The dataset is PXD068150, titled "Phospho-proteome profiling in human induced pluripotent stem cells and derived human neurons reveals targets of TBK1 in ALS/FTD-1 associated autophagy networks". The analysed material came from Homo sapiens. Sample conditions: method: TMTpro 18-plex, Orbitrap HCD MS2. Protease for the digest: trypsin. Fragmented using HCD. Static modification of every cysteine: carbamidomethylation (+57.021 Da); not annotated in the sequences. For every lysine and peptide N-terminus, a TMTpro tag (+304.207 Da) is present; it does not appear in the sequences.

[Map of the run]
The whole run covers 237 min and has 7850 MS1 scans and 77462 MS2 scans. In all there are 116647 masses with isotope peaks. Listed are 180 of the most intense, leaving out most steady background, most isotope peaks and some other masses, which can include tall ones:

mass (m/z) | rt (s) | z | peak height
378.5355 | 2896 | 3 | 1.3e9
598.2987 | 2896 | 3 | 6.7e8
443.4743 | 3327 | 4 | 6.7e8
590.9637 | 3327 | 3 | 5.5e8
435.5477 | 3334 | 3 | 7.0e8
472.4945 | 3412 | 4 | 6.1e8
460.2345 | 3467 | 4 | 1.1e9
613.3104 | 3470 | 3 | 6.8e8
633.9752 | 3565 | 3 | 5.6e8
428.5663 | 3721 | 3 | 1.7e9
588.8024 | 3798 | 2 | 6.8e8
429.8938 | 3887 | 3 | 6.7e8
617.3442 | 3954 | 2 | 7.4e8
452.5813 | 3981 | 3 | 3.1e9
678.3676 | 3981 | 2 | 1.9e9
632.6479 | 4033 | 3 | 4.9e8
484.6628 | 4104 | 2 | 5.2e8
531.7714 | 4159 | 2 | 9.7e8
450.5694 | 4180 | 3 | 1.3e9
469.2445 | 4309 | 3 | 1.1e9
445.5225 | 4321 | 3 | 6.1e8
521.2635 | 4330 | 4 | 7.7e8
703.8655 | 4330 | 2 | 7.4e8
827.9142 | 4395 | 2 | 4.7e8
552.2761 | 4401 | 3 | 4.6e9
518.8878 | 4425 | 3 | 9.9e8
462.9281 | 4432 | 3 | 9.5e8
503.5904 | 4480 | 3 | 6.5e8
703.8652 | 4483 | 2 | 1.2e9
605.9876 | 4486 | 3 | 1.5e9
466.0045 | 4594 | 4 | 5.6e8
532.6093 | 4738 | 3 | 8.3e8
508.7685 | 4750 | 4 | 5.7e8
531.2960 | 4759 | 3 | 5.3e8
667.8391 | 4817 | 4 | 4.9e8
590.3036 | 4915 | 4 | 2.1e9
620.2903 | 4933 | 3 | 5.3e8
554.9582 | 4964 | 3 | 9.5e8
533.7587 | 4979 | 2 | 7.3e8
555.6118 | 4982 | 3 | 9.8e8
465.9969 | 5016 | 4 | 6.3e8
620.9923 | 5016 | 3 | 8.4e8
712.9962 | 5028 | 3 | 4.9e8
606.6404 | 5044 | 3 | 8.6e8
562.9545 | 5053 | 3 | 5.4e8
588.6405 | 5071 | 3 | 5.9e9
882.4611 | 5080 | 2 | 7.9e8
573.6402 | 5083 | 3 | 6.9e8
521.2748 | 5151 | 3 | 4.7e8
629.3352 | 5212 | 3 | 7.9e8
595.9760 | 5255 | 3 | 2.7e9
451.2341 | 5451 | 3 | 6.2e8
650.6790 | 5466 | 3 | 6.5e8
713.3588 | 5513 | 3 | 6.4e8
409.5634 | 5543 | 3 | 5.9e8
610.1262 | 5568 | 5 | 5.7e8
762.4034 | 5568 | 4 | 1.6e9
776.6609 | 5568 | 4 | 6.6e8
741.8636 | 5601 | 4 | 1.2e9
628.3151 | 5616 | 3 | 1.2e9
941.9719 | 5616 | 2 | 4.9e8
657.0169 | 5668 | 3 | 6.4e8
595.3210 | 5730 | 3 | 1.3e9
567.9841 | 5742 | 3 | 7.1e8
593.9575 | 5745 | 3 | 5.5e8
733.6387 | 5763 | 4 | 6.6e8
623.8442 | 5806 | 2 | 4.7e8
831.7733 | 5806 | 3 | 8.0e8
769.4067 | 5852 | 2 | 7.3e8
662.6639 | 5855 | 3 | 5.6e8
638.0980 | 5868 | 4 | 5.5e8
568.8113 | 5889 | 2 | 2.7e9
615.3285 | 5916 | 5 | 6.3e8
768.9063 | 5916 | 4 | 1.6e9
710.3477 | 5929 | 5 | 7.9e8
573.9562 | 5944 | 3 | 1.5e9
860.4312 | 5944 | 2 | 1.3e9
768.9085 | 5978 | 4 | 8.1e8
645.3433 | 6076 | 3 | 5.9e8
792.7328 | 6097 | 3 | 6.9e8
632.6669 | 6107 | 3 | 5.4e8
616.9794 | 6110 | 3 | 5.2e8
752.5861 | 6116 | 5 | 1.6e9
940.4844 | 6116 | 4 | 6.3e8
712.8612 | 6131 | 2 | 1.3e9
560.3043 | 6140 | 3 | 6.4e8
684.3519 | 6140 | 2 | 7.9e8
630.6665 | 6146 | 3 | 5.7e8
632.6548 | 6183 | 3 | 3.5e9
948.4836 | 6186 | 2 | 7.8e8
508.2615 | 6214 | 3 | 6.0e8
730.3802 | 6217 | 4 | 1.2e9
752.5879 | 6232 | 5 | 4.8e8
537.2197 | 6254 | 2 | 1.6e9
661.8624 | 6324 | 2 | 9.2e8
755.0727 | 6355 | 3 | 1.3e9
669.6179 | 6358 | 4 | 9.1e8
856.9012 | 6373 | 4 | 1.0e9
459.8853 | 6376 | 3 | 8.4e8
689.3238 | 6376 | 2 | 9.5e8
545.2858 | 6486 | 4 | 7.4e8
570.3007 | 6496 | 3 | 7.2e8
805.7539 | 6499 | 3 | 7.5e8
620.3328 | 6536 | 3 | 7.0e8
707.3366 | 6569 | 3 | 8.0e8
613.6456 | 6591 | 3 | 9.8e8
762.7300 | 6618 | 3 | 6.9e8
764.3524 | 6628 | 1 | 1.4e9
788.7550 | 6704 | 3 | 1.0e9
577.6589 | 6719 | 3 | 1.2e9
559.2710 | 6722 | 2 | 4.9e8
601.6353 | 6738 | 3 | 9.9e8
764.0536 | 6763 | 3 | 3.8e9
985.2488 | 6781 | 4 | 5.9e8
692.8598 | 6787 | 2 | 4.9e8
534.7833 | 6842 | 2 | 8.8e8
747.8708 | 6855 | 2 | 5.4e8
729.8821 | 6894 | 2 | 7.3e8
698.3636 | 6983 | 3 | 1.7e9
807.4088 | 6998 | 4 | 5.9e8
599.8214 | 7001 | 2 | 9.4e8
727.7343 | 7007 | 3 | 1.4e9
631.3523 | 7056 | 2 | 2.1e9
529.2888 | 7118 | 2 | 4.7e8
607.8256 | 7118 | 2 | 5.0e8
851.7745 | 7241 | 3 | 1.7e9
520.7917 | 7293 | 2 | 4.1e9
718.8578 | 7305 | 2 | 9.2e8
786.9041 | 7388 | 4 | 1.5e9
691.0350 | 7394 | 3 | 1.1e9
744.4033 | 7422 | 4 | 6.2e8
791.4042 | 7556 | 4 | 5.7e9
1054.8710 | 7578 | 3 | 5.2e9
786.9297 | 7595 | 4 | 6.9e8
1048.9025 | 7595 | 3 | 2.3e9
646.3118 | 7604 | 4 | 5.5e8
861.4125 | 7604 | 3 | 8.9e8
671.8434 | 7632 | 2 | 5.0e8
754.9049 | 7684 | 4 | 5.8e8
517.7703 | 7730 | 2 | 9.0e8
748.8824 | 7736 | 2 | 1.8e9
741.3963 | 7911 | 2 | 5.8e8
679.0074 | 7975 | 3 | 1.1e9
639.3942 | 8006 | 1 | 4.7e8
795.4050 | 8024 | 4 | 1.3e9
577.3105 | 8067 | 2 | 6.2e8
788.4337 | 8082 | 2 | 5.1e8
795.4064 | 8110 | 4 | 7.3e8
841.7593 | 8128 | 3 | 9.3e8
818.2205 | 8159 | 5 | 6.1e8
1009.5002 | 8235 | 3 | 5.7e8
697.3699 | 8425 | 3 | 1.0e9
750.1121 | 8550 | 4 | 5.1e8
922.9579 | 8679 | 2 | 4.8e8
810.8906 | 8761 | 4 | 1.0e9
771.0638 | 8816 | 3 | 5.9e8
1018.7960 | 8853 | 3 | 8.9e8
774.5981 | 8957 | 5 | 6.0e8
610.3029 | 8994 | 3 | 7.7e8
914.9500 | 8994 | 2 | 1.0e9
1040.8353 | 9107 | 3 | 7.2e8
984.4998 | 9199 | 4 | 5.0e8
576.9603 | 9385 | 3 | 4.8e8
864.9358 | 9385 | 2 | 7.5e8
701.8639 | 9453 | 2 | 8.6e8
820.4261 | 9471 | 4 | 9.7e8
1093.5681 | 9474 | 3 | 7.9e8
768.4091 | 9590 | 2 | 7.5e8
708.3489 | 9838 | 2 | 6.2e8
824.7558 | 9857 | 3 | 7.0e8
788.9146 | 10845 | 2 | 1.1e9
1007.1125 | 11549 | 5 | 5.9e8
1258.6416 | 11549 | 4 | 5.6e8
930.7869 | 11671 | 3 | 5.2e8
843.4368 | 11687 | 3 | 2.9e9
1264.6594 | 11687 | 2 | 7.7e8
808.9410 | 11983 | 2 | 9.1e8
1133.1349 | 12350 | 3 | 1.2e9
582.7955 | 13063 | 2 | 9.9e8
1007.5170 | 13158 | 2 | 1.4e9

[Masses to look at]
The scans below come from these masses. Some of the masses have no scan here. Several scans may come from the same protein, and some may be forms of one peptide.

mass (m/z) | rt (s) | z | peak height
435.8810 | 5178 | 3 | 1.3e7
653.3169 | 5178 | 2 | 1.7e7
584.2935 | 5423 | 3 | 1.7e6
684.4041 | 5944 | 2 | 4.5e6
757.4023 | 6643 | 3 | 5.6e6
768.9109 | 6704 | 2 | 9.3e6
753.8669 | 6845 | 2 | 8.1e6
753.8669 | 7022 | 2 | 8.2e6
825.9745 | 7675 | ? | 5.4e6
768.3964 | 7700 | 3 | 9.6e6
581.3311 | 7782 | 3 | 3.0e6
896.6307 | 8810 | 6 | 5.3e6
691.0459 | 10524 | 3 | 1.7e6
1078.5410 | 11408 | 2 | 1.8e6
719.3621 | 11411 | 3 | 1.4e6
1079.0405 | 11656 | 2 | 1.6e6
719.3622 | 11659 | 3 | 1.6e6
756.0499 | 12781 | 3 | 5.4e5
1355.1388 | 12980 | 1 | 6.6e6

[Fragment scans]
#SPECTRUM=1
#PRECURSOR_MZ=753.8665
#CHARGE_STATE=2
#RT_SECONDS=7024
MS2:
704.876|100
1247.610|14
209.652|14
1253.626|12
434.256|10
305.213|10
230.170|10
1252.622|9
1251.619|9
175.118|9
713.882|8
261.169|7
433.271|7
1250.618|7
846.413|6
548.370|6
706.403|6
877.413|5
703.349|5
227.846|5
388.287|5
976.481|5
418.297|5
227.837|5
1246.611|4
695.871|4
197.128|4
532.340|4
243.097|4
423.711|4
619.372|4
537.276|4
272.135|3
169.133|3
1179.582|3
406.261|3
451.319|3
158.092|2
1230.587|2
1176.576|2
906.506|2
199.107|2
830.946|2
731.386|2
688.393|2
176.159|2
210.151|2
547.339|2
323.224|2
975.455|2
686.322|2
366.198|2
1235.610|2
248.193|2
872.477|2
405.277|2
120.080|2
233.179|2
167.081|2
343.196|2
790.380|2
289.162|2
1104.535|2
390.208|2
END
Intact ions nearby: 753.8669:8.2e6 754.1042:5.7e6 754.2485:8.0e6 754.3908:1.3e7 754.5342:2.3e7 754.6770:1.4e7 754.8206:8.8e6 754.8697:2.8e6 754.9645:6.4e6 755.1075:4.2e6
Peak assignments: {"120.08": "imm. F", "158.09": "y1-NH3", "175.12": "y1", "272.14": "y2-NH3", "289.16": "y2", "305.21": "whole tag", "390.21": "y3", "405.28": "a1", "433.27": "b1", "532.34": "b2", "537.28": "y4", "619.37": "b3", "688.39": "b4-H2O", "703.35": "y6-H3PO4", "704.88": "precursor-H3PO4++", "706.40": "b4", "790.38": "y7-H3PO4", "872.48": "b6-H3PO4", "877.41": "y8-H3PO4", "976.48": "y9-H3PO4"}
Top candidate: QVSSPS[Phospho]FTNR
How sure: 0.95
Close rivals: QVSS[Phospho]PSFTNR, 0.05
The site of the modification is ambiguous.
From: Leucine zipper protein 1 (LUZP1, Q86V48)

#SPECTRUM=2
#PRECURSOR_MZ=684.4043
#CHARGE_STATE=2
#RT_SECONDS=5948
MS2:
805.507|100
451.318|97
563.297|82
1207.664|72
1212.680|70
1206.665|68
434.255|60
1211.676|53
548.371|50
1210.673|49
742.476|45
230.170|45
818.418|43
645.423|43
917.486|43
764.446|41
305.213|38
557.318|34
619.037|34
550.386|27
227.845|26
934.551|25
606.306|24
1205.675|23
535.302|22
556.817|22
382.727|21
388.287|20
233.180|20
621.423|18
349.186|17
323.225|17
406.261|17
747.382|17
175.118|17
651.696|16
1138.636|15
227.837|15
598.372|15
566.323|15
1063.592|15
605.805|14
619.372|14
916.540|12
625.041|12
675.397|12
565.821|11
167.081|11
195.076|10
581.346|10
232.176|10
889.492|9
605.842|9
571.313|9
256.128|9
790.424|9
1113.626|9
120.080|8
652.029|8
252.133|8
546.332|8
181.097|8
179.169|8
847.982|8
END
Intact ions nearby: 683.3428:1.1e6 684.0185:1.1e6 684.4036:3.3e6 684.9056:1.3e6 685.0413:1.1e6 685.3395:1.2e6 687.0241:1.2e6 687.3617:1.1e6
Peak assignments: {"256.13": "PSA internal", "305.21": "whole tag", "406.26": "a1", "434.26": "b1", "451.32": "y1", "535.30": "a2", "550.39": "y2", "563.30": "b2", "621.42": "y3", "675.40": "precursor-H2O++", "747.38": "b4", "790.42": "a5", "805.51": "y5", "818.42": "b5", "889.49": "a6", "916.54": "y6-H2O", "917.49": "b6", "934.55": "y6"}
Top candidate: EEPSAVK
How sure: 0.99
Close rivals: none in contention
From: Proliferation marker protein Ki-67 (MKI67, P46013)

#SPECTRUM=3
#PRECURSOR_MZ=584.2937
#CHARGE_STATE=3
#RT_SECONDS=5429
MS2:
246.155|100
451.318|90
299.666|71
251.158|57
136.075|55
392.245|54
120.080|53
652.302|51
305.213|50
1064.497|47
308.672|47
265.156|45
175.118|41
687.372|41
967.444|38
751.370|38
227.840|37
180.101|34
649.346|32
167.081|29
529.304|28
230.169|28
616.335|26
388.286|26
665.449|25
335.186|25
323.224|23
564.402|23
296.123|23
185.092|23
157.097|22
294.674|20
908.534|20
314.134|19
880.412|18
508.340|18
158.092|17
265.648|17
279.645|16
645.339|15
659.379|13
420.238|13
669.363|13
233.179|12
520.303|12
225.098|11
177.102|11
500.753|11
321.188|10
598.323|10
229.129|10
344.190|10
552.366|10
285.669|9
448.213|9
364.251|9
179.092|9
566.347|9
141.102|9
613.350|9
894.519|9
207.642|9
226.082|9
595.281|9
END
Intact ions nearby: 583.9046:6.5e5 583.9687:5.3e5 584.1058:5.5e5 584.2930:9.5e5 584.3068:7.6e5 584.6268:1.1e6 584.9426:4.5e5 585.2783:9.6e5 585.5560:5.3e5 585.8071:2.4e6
Peak assignments: {"120.08": "imm. F", "157.10": "VG internal", "158.09": "y1-NH3", "167.08": "PS-H2O internal", "175.12": "y1", "185.09": "PS internal", "225.10": "HS internal", "229.13": "y2-NH3", "246.16": "y2", "265.16": "b2++", "296.12": "PSE-H2O internal", "299.67": "b3-H2O++", "305.21": "whole tag", "308.67": "b3++", "314.13": "PSE internal", "335.19": "b4-H2O++", "344.19": "b4++", "364.25": "a1", "392.25": "b1", "448.21": "y4", "500.75": "b7++", "529.30": "b2", "595.28": "y5", "598.32": "b3-H2O", "616.34": "b3", "652.30": "y6", "659.38": "a4", "669.36": "b4-H2O", "687.37": "b4", "751.37": "y7", "880.41": "y8", "967.44": "y9", "1064.50": "y10"}
Top candidate: SHSAPSEVGFSDAR
How sure: 0.99
Close rivals: none in contention
From: Leucine zipper protein 1 (LUZP1, Q86V48)

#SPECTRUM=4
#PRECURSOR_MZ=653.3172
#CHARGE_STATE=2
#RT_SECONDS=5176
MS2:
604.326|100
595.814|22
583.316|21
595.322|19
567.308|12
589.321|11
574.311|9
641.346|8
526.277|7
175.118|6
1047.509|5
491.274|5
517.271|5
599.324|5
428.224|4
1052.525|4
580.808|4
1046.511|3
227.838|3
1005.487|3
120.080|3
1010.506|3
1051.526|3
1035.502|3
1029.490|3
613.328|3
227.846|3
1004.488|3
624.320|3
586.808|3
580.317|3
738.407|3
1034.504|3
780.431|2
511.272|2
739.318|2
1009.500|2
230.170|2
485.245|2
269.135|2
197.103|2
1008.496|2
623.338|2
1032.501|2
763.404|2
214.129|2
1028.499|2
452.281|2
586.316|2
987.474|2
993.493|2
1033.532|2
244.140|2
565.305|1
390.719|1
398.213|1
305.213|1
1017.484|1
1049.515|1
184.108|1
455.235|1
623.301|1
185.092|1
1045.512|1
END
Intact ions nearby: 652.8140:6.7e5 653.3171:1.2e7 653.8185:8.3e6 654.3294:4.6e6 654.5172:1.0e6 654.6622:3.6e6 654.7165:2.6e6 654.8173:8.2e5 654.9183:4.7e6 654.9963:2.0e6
Peak assignments: {"120.08": "imm. F", "175.12": "y1", "185.09": "PS internal", "214.13": "GR internal", "244.14": "y2-H3PO4", "305.21": "whole tag", "390.72": "b4++", "398.21": "GRPS internal", "428.22": "y4-H3PO4", "452.28": "b1", "517.27": "b7-H3PO4++", "567.31": "b2", "604.33": "precursor-H3PO4++", "641.35": "y6-H3PO4", "739.32": "y6", "763.40": "b4-NH3", "780.43": "b4", "1033.53": "b7-H3PO4"}
Top candidate: FDGRPSS[Phospho]R
How sure: 0.90
Close rivals: FDGRPS[Phospho]SR, 0.10
The site of the modification is ambiguous.
From: Kin of IRRE-like protein 1 (KIRREL1, Q96J84)

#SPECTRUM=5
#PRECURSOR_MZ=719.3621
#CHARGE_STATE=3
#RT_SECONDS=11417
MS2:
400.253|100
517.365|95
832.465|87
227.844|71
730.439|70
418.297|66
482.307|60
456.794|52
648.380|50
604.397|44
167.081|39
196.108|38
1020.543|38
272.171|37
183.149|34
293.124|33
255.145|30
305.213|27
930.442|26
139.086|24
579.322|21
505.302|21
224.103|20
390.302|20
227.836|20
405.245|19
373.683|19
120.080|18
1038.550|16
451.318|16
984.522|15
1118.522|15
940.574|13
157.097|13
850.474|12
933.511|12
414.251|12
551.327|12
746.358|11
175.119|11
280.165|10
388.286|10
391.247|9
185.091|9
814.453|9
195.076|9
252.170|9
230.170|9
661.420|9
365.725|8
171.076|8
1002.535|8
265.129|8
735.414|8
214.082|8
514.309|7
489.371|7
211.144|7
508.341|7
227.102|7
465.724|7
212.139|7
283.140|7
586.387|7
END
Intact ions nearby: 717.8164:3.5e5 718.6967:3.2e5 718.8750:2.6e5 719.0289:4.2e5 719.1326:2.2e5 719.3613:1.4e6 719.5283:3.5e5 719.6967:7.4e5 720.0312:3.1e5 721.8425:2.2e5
Peak assignments: {"157.10": "PS-CO internal", "167.08": "PS-H2O internal", "175.12": "y1", "183.15": "PI-CO internal", "185.09": "PS internal", "211.14": "PI internal", "255.15": "y2-NH3", "272.17": "y2", "305.21": "whole tag", "373.68": "y6++", "390.30": "a1", "418.30": "b1", "465.72": "y8++", "482.31": "y4", "489.37": "a2", "517.37": "b2", "551.33": "y5-H3PO4", "586.39": "b3-H2O", "604.40": "b3", "648.38": "y6-H3PO4", "661.42": "b4", "730.44": "b5-H3PO4", "735.41": "y7-H3PO4", "746.36": "y6", "832.47": "y8-H3PO4", "930.44": "y8", "933.51": "y9-H3PO4", "940.57": "b7-H3PO4", "1020.54": "b7-H2O", "1038.55": "b7", "1118.52": "y10"}
Top candidate: IVSGS[Phospho]PISTPSPS[Phospho]PLPR
How sure: 0.99
Close rivals: none in contention
From: YEATS domain-containing protein 2 (YEATS2, Q9ULM3)

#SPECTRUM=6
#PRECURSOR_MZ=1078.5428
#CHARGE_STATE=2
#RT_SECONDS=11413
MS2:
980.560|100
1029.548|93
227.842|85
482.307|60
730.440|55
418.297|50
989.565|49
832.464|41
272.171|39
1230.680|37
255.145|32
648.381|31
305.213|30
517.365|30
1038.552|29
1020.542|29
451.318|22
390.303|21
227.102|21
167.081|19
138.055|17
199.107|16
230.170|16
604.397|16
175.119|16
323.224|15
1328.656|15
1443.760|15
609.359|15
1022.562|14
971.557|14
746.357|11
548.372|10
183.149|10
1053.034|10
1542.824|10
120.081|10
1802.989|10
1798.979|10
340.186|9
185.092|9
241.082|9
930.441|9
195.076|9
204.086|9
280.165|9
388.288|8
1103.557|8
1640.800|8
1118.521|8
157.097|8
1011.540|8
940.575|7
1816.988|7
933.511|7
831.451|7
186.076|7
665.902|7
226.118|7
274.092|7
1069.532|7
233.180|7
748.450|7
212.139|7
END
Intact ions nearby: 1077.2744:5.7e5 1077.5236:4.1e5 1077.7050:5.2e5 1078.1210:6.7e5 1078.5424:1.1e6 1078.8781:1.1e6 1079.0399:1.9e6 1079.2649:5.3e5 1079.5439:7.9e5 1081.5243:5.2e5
The same neutral mass as scan 5, at another charge and at about the same time. Shared peaks include that scan's b3, b7, y1, y2, y4, y6, y8 and y10.
Peak assignments: {"157.10": "PS-CO internal", "167.08": "PS-H2O internal", "175.12": "y1", "185.09": "PS internal", "199.11": "TP internal", "255.15": "y2-NH3", "272.17": "y2", "305.21": "whole tag", "390.30": "a1", "418.30": "b1", "482.31": "y4", "517.37": "b2", "604.40": "b3", "648.38": "y6-H3PO4", "730.44": "b5-H3PO4", "746.36": "y6", "832.46": "y8-H3PO4", "930.44": "y8", "933.51": "y9-H3PO4", "940.58": "b7-H3PO4", "1020.54": "b7-H2O", "1029.55": "precursor-H3PO4++", "1038.55": "b7", "1069.53": "precursor-H2O++", "1118.52": "y10", "1230.68": "y12-H3PO4", "1328.66": "y12", "1640.80": "y16-H3PO4"}
Top candidate: IVSGS[Phospho]PISTPSPS[Phospho]PLPR
How sure: 0.98
Close rivals: none in contention
From: YEATS domain-containing protein 2 (YEATS2, Q9ULM3)

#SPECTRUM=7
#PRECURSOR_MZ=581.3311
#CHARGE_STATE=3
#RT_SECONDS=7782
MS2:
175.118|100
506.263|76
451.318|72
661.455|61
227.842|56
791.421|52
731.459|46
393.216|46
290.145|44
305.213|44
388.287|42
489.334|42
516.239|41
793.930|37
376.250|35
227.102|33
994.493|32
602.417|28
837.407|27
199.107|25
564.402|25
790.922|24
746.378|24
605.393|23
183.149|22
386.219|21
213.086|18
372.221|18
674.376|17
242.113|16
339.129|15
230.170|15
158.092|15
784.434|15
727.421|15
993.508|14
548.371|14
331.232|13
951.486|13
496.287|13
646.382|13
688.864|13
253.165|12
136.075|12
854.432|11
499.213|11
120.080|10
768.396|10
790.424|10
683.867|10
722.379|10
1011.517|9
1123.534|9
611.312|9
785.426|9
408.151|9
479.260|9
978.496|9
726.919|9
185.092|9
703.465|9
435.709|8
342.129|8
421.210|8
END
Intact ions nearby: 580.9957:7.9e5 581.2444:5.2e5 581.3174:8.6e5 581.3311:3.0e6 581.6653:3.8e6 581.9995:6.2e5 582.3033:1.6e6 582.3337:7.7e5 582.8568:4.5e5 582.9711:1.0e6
Peak assignments: {"158.09": "y1-NH3", "175.12": "y1", "290.15": "y2", "305.21": "whole tag", "342.13": "PED internal", "376.25": "b1", "393.22": "y6++", "489.33": "b2", "496.29": "PELR internal", "499.21": "y4-NH3", "506.26": "y8++", "516.24": "y4", "602.42": "b3", "683.87": "y11++", "703.47": "a4", "722.38": "PELRPE internal", "726.92": "b10++", "727.42": "b10++ isotope", "731.46": "b4", "768.40": "y6-NH3", "784.43": "b11++", "785.43": "y6", "993.51": "y8-H2O", "994.49": "y8-NH3", "1011.52": "y8", "1123.53": "y9-NH3"}
Top candidate: ALLEPELRPEDR
How sure: 0.99
Close rivals: none in contention
From: EEF1A lysine methyltransferase 4 (EEF1AKMT4, P0DPD7) (or a close relative)

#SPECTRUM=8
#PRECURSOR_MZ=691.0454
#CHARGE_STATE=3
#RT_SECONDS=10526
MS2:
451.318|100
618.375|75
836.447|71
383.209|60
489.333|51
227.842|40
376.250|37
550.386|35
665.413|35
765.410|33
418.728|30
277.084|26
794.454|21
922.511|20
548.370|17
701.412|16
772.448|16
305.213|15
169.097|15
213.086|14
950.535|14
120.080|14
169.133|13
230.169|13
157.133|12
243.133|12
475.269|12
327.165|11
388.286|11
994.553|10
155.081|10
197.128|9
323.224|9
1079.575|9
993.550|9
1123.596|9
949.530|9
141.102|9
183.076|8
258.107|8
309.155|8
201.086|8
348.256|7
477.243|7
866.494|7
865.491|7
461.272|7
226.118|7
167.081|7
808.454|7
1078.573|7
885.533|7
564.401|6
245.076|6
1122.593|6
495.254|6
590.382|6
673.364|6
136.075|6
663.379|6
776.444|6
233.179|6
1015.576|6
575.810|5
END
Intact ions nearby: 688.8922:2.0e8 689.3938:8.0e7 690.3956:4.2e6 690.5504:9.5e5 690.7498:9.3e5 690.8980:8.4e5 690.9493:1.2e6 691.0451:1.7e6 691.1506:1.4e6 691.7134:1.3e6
Peak assignments: {"183.08": "EA-H2O internal", "201.09": "EA internal", "243.13": "LE internal", "245.08": "ED internal", "258.11": "EAG internal", "277.08": "EM[Oxidation] internal", "305.21": "whole tag", "348.26": "a1", "376.25": "b1", "451.32": "y1", "489.33": "b2", "550.39": "y2", "590.38": "a3", "618.38": "b3", "665.41": "y3", "701.41": "b4-CH4SO", "765.41": "b4", "772.45": "b5-CH4SO", "776.44": "y4-H2O", "794.45": "y4", "808.45": "a5", "836.45": "b5", "865.49": "y5", "866.49": "y5 isotope", "885.53": "b6-CH4SO", "922.51": "y6", "949.53": "b6", "993.55": "y7", "994.55": "y7 isotope", "1078.57": "b7", "1079.58": "b7 isotope", "1122.59": "y8", "1123.60": "y8 isotope"}
Top candidate: ALEM[Oxidation]AIEAGAEDVK
How sure: 0.99
Close rivals: none in contention
From: Translational activator of cytochrome c oxidase 1 (TACO1, Q9BSH4)

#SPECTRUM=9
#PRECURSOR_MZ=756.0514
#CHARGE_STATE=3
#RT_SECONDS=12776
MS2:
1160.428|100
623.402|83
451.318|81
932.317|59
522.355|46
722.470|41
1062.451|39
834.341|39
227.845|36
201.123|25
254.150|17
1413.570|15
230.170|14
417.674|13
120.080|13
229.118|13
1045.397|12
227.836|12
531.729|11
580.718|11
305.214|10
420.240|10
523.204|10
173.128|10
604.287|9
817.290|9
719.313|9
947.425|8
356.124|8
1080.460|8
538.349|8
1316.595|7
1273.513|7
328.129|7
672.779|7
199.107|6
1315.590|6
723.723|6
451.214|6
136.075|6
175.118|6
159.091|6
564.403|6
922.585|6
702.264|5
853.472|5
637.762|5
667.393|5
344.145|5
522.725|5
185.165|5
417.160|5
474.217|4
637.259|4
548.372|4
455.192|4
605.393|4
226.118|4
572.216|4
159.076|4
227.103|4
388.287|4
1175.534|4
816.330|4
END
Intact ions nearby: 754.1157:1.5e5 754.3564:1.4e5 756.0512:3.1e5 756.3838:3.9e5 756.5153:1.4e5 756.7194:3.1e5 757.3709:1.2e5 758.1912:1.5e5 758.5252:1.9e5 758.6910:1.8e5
Peak assignments: {"159.08": "AS internal", "173.13": "SL-CO internal", "201.12": "SL internal", "229.12": "DL internal", "305.21": "whole tag", "344.15": "DDL internal", "420.24": "b1", "451.32": "y1", "522.36": "y2", "604.29": "b3-H3PO4", "605.39": "y3-H2O", "623.40": "y3", "702.26": "b3", "719.31": "b4-H3PO4", "722.47": "y4", "817.29": "b4", "834.34": "b5-H3PO4", "922.59": "y6", "932.32": "b5", "947.43": "b6-H3PO4", "1045.40": "b6", "1062.45": "b7-H3PO4", "1160.43": "b7", "1175.53": "b8-H3PO4", "1273.51": "b8", "1413.57": "b10-H2O"}
Top candidate: DS[Phospho]DDDLDIASLVTAK
How sure: 0.99
Close rivals: none in contention
From: Leucine zipper protein 1 (LUZP1, Q86V48)

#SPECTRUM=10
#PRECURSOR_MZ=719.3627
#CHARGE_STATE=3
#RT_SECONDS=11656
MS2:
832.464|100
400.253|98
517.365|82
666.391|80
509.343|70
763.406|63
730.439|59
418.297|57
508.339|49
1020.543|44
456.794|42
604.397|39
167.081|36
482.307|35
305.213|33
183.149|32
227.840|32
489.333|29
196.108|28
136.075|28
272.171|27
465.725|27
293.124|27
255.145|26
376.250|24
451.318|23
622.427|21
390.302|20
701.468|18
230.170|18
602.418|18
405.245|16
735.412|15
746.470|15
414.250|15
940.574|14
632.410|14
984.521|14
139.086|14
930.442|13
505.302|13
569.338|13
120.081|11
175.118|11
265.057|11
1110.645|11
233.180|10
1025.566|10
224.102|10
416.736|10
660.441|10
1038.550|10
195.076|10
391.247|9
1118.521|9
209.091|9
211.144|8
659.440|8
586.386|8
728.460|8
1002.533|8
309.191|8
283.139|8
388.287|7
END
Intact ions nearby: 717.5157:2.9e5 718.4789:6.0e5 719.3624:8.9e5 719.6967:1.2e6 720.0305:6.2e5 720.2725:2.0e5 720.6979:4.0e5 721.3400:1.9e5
Same precursor as scan 5, but 4 min later. A modification may sit on another residue here, which would move the fragments between the two sites. Shared peaks include scan 5's b3, b7, y1, y2, y4, y8, y8++ and y10.
Peak assignments: {"175.12": "y1", "183.15": "PI-CO internal", "211.14": "PI internal", "255.15": "y2-NH3", "265.06": "S[Phospho]P internal", "272.17": "y2", "305.21": "whole tag", "390.30": "a1", "416.74": "y8-H3PO4++", "418.30": "b1", "465.73": "y8++", "482.31": "y4", "517.37": "b2", "569.34": "y5", "586.39": "b3-H2O", "604.40": "b3", "666.39": "y6", "730.44": "b5-H3PO4", "735.41": "y7-H3PO4", "832.46": "y8-H3PO4", "930.44": "y8", "940.57": "b7-H3PO4", "1020.54": "b7-H2O", "1038.55": "b7", "1118.52": "y10"}
Top candidate: IVSGS[Phospho]PISTPS[Phospho]PSPLPR
How sure: 0.99
Close rivals: none in contention
From: YEATS domain-containing protein 2 (YEATS2, Q9ULM3)

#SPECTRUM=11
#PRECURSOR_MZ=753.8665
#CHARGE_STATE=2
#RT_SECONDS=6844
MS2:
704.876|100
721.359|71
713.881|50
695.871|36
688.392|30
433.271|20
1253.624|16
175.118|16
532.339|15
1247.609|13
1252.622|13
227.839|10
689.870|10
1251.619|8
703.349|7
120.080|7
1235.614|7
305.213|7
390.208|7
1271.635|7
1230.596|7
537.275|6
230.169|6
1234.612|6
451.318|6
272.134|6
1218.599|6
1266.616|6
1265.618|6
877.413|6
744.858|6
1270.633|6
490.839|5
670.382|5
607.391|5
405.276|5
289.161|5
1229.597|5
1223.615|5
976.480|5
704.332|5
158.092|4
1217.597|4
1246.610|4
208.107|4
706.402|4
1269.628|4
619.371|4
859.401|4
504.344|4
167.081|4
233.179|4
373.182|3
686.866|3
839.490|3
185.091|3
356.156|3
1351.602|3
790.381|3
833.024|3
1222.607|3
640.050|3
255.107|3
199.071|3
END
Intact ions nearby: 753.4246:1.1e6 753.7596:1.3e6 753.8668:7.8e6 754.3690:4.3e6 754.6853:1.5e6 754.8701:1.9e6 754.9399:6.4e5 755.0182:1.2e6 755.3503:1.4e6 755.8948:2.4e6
The same precursor as scan 1, but 3 min earlier. A modification may sit on another residue here, which would move the fragments between the two sites. Recurring here: scan 1's b1, b2, b3, y1, y2, y3 and y4.
Peak assignments: {"120.08": "imm. F", "158.09": "y1-NH3", "167.08": "PS-H2O internal", "175.12": "y1", "185.09": "PS internal", "272.13": "y2-NH3", "289.16": "y2", "305.21": "whole tag", "373.18": "y3-NH3", "390.21": "y3", "405.28": "a1", "433.27": "b1", "504.34": "a2", "532.34": "b2", "537.28": "y4", "619.37": "b3", "688.39": "b4-H3PO4", "703.35": "y6-H2O", "704.33": "y6-NH3", "704.88": "precursor-H3PO4++", "721.36": "y6", "744.86": "precursor-H2O++", "790.38": "y7-H3PO4", "877.41": "y8-H3PO4", "976.48": "y9-H3PO4"}
Top candidate: QVSS[Phospho]PSFTNR
How sure: 0.98
Close rivals: none in contention
From: Leucine zipper protein 1 (LUZP1, Q86V48)

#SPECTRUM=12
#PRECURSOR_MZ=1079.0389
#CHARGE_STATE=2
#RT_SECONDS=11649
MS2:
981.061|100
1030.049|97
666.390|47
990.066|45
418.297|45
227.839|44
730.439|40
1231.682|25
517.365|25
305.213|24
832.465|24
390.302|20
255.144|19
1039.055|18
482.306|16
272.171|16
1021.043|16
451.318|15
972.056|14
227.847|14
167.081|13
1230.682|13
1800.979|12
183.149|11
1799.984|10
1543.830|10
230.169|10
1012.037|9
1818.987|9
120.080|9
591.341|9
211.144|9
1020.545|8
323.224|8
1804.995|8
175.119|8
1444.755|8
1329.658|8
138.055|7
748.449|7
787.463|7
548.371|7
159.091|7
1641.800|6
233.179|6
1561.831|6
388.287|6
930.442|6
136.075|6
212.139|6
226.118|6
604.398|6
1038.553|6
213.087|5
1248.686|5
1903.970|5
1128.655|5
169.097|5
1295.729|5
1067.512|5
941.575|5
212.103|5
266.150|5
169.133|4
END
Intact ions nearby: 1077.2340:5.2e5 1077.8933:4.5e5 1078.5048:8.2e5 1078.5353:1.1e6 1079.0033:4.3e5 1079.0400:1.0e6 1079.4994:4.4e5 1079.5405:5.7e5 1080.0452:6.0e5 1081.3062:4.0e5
Peak assignments: {"175.12": "y1", "255.14": "y2-NH3", "272.17": "y2", "305.21": "whole tag", "390.30": "a1", "418.30": "b1", "482.31": "y4", "517.37": "b2", "604.40": "b3", "666.39": "y6", "730.44": "b5-H3PO4", "832.47": "y8-H3PO4", "930.44": "y8", "1020.55": "b7-H2O", "1038.55": "b7", "1128.66": "b9-H3PO4", "1230.68": "y12-H3PO4", "1231.68": "y12-H3PO4 isotope"}
Top candidate: IVSGS[Phospho]PISTPS[Phospho]PSPLPR isolated at M+1
How sure: 0.95
Close rivals: none in contention
From: YEATS domain-containing protein 2 (YEATS2, Q9ULM3)

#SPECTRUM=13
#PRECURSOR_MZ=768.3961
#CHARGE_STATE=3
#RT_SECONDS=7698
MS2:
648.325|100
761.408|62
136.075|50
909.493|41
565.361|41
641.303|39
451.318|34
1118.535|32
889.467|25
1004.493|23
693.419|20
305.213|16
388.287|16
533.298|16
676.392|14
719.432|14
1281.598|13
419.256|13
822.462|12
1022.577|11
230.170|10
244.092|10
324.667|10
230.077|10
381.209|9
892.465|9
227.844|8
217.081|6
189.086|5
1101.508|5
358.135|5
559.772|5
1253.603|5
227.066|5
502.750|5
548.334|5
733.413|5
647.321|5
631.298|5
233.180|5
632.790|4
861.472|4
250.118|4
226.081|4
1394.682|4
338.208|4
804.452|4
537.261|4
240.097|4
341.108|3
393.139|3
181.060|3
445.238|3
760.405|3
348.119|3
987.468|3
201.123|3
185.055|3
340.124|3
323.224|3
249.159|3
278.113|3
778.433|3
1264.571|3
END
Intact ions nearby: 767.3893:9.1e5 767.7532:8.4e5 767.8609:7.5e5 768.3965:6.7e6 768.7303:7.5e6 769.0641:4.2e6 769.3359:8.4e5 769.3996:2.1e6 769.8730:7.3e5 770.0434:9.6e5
Peak assignments: {"136.08": "imm. Y", "189.09": "SE-CO internal", "201.12": "LS internal", "217.08": "SE internal", "230.08": "ND internal", "244.09": "QD internal", "250.12": "NY-CO internal", "278.11": "NY internal", "305.21": "whole tag", "358.14": "QDN internal", "393.14": "DNY internal", "419.26": "b1", "451.32": "y1", "533.30": "b2", "548.33": "y2-NH3", "565.36": "y2", "631.30": "b3-NH3", "648.33": "b3", "676.39": "y3-NH3", "693.42": "y3", "733.41": "a4", "761.41": "b4", "804.45": "y4-H2O", "822.46": "y4", "861.47": "a5", "889.47": "b5", "892.47": "y5-NH3", "909.49": "y5", "987.47": "b6-NH3", "1004.49": "b6", "1022.58": "y6", "1101.51": "b7-NH3", "1118.54": "b7", "1253.60": "a8", "1264.57": "b8-NH3", "1281.60": "b8", "1394.68": "b9"}
Top candidate: NNDLQDNYLSEQNK
How sure: 0.99
Close rivals: none in contention
From: Leucine zipper protein 1 (LUZP1, Q86V48)

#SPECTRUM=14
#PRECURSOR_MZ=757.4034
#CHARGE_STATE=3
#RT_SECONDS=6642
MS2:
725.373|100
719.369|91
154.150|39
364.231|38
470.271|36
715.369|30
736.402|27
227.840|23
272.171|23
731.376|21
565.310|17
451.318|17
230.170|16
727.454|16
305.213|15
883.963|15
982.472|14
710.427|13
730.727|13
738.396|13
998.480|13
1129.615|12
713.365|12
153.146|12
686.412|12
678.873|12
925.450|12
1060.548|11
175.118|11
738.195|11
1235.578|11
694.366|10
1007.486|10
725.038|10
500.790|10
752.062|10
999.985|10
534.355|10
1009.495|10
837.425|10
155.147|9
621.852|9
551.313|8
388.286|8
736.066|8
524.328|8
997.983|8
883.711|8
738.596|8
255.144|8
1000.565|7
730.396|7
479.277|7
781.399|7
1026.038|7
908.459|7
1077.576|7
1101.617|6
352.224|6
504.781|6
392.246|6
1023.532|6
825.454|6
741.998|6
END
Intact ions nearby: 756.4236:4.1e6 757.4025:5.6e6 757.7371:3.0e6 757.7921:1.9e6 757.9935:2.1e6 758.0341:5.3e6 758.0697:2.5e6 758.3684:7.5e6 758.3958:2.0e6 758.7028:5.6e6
Peak assignments: {"305.21": "whole tag", "352.22": "b3++", "451.32": "y1", "500.79": "b6++", "534.36": "y2-CH4SO", "565.31": "b7++", "621.85": "b8++", "678.87": "b9++", "686.41": "b3-NH3", "736.07": "precursor-CH4SO+++", "1000.57": "b6", "1077.58": "y7-CH4SO", "1101.62": "a7", "1129.62": "b7"}
Top candidate: RIEPAEELNSNDM[Oxidation]K
How sure: 0.90
Close rivals: none in contention
From: Proliferation marker protein Ki-67 (MKI67, P46013)

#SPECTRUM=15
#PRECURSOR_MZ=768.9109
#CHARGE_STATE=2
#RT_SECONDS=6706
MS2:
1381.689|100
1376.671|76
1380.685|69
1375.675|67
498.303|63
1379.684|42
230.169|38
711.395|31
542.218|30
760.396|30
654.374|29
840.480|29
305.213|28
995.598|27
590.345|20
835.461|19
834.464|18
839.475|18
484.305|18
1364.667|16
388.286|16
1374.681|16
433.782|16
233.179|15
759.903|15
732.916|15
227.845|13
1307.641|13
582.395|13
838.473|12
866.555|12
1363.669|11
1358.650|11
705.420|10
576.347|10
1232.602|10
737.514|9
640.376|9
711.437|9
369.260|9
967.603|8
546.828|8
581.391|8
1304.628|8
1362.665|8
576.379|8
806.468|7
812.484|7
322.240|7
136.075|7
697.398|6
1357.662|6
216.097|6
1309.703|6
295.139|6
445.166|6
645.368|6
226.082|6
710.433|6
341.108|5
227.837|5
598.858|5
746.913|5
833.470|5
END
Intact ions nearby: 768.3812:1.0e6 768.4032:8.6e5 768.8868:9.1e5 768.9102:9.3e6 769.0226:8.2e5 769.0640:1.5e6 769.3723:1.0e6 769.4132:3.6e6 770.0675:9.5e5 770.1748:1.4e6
Peak assignments: none
Top candidate: none found

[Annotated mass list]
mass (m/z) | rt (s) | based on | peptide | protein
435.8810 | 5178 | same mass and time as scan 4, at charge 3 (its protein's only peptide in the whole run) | FDGRPSS[Phospho]R (site uncertain) | KIRREL1 (rests on one peptide)
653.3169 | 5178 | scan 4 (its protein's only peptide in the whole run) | FDGRPSS[Phospho]R (site uncertain) | KIRREL1 (rests on one peptide)
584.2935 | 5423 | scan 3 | SHSAPSEVGFSDAR | LUZP1
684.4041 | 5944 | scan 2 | EEPSAVK | MKI67
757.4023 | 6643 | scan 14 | RIEPAEELNSNDM[Oxidation]K | MKI67
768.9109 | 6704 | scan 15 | not assigned | -
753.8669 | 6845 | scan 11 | QVSS[Phospho]PSFTNR | LUZP1
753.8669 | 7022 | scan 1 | QVSSPS[Phospho]FTNR (site uncertain) | LUZP1
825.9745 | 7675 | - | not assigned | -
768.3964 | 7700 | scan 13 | NNDLQDNYLSEQNK | LUZP1
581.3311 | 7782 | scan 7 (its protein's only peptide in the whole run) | ALLEPELRPEDR | EEF1AKMT4 (or a close relative) (rests on one peptide)
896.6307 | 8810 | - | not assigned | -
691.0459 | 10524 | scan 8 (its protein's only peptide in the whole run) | ALEM[Oxidation]AIEAGAEDVK | TACO1 (rests on one peptide)
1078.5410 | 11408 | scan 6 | IVSGS[Phospho]PISTPSPS[Phospho]PLPR | YEATS2
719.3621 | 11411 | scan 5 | IVSGS[Phospho]PISTPSPS[Phospho]PLPR | YEATS2
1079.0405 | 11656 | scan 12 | IVSGS[Phospho]PISTPS[Phospho]PSPLPR isolated at M+1 | YEATS2
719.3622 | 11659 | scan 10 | IVSGS[Phospho]PISTPS[Phospho]PSPLPR | YEATS2
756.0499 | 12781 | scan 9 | DS[Phospho]DDDLDIASLVTAK | LUZP1
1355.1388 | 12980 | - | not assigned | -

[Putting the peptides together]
- Scans 1, 3, 9, 11 and 13: 4 peptides of Leucine zipper protein 1 (LUZP1, Q86V48). These scans cover residues 319-332, 420-429, 658-672 and 903-916 of its 1076 residues.
- Scans 2 and 14: 2 peptides of Proliferation marker protein Ki-67 (MKI67, P46013). These scans cover residues 2735-2741 and 3058-3071 of its 3256 residues.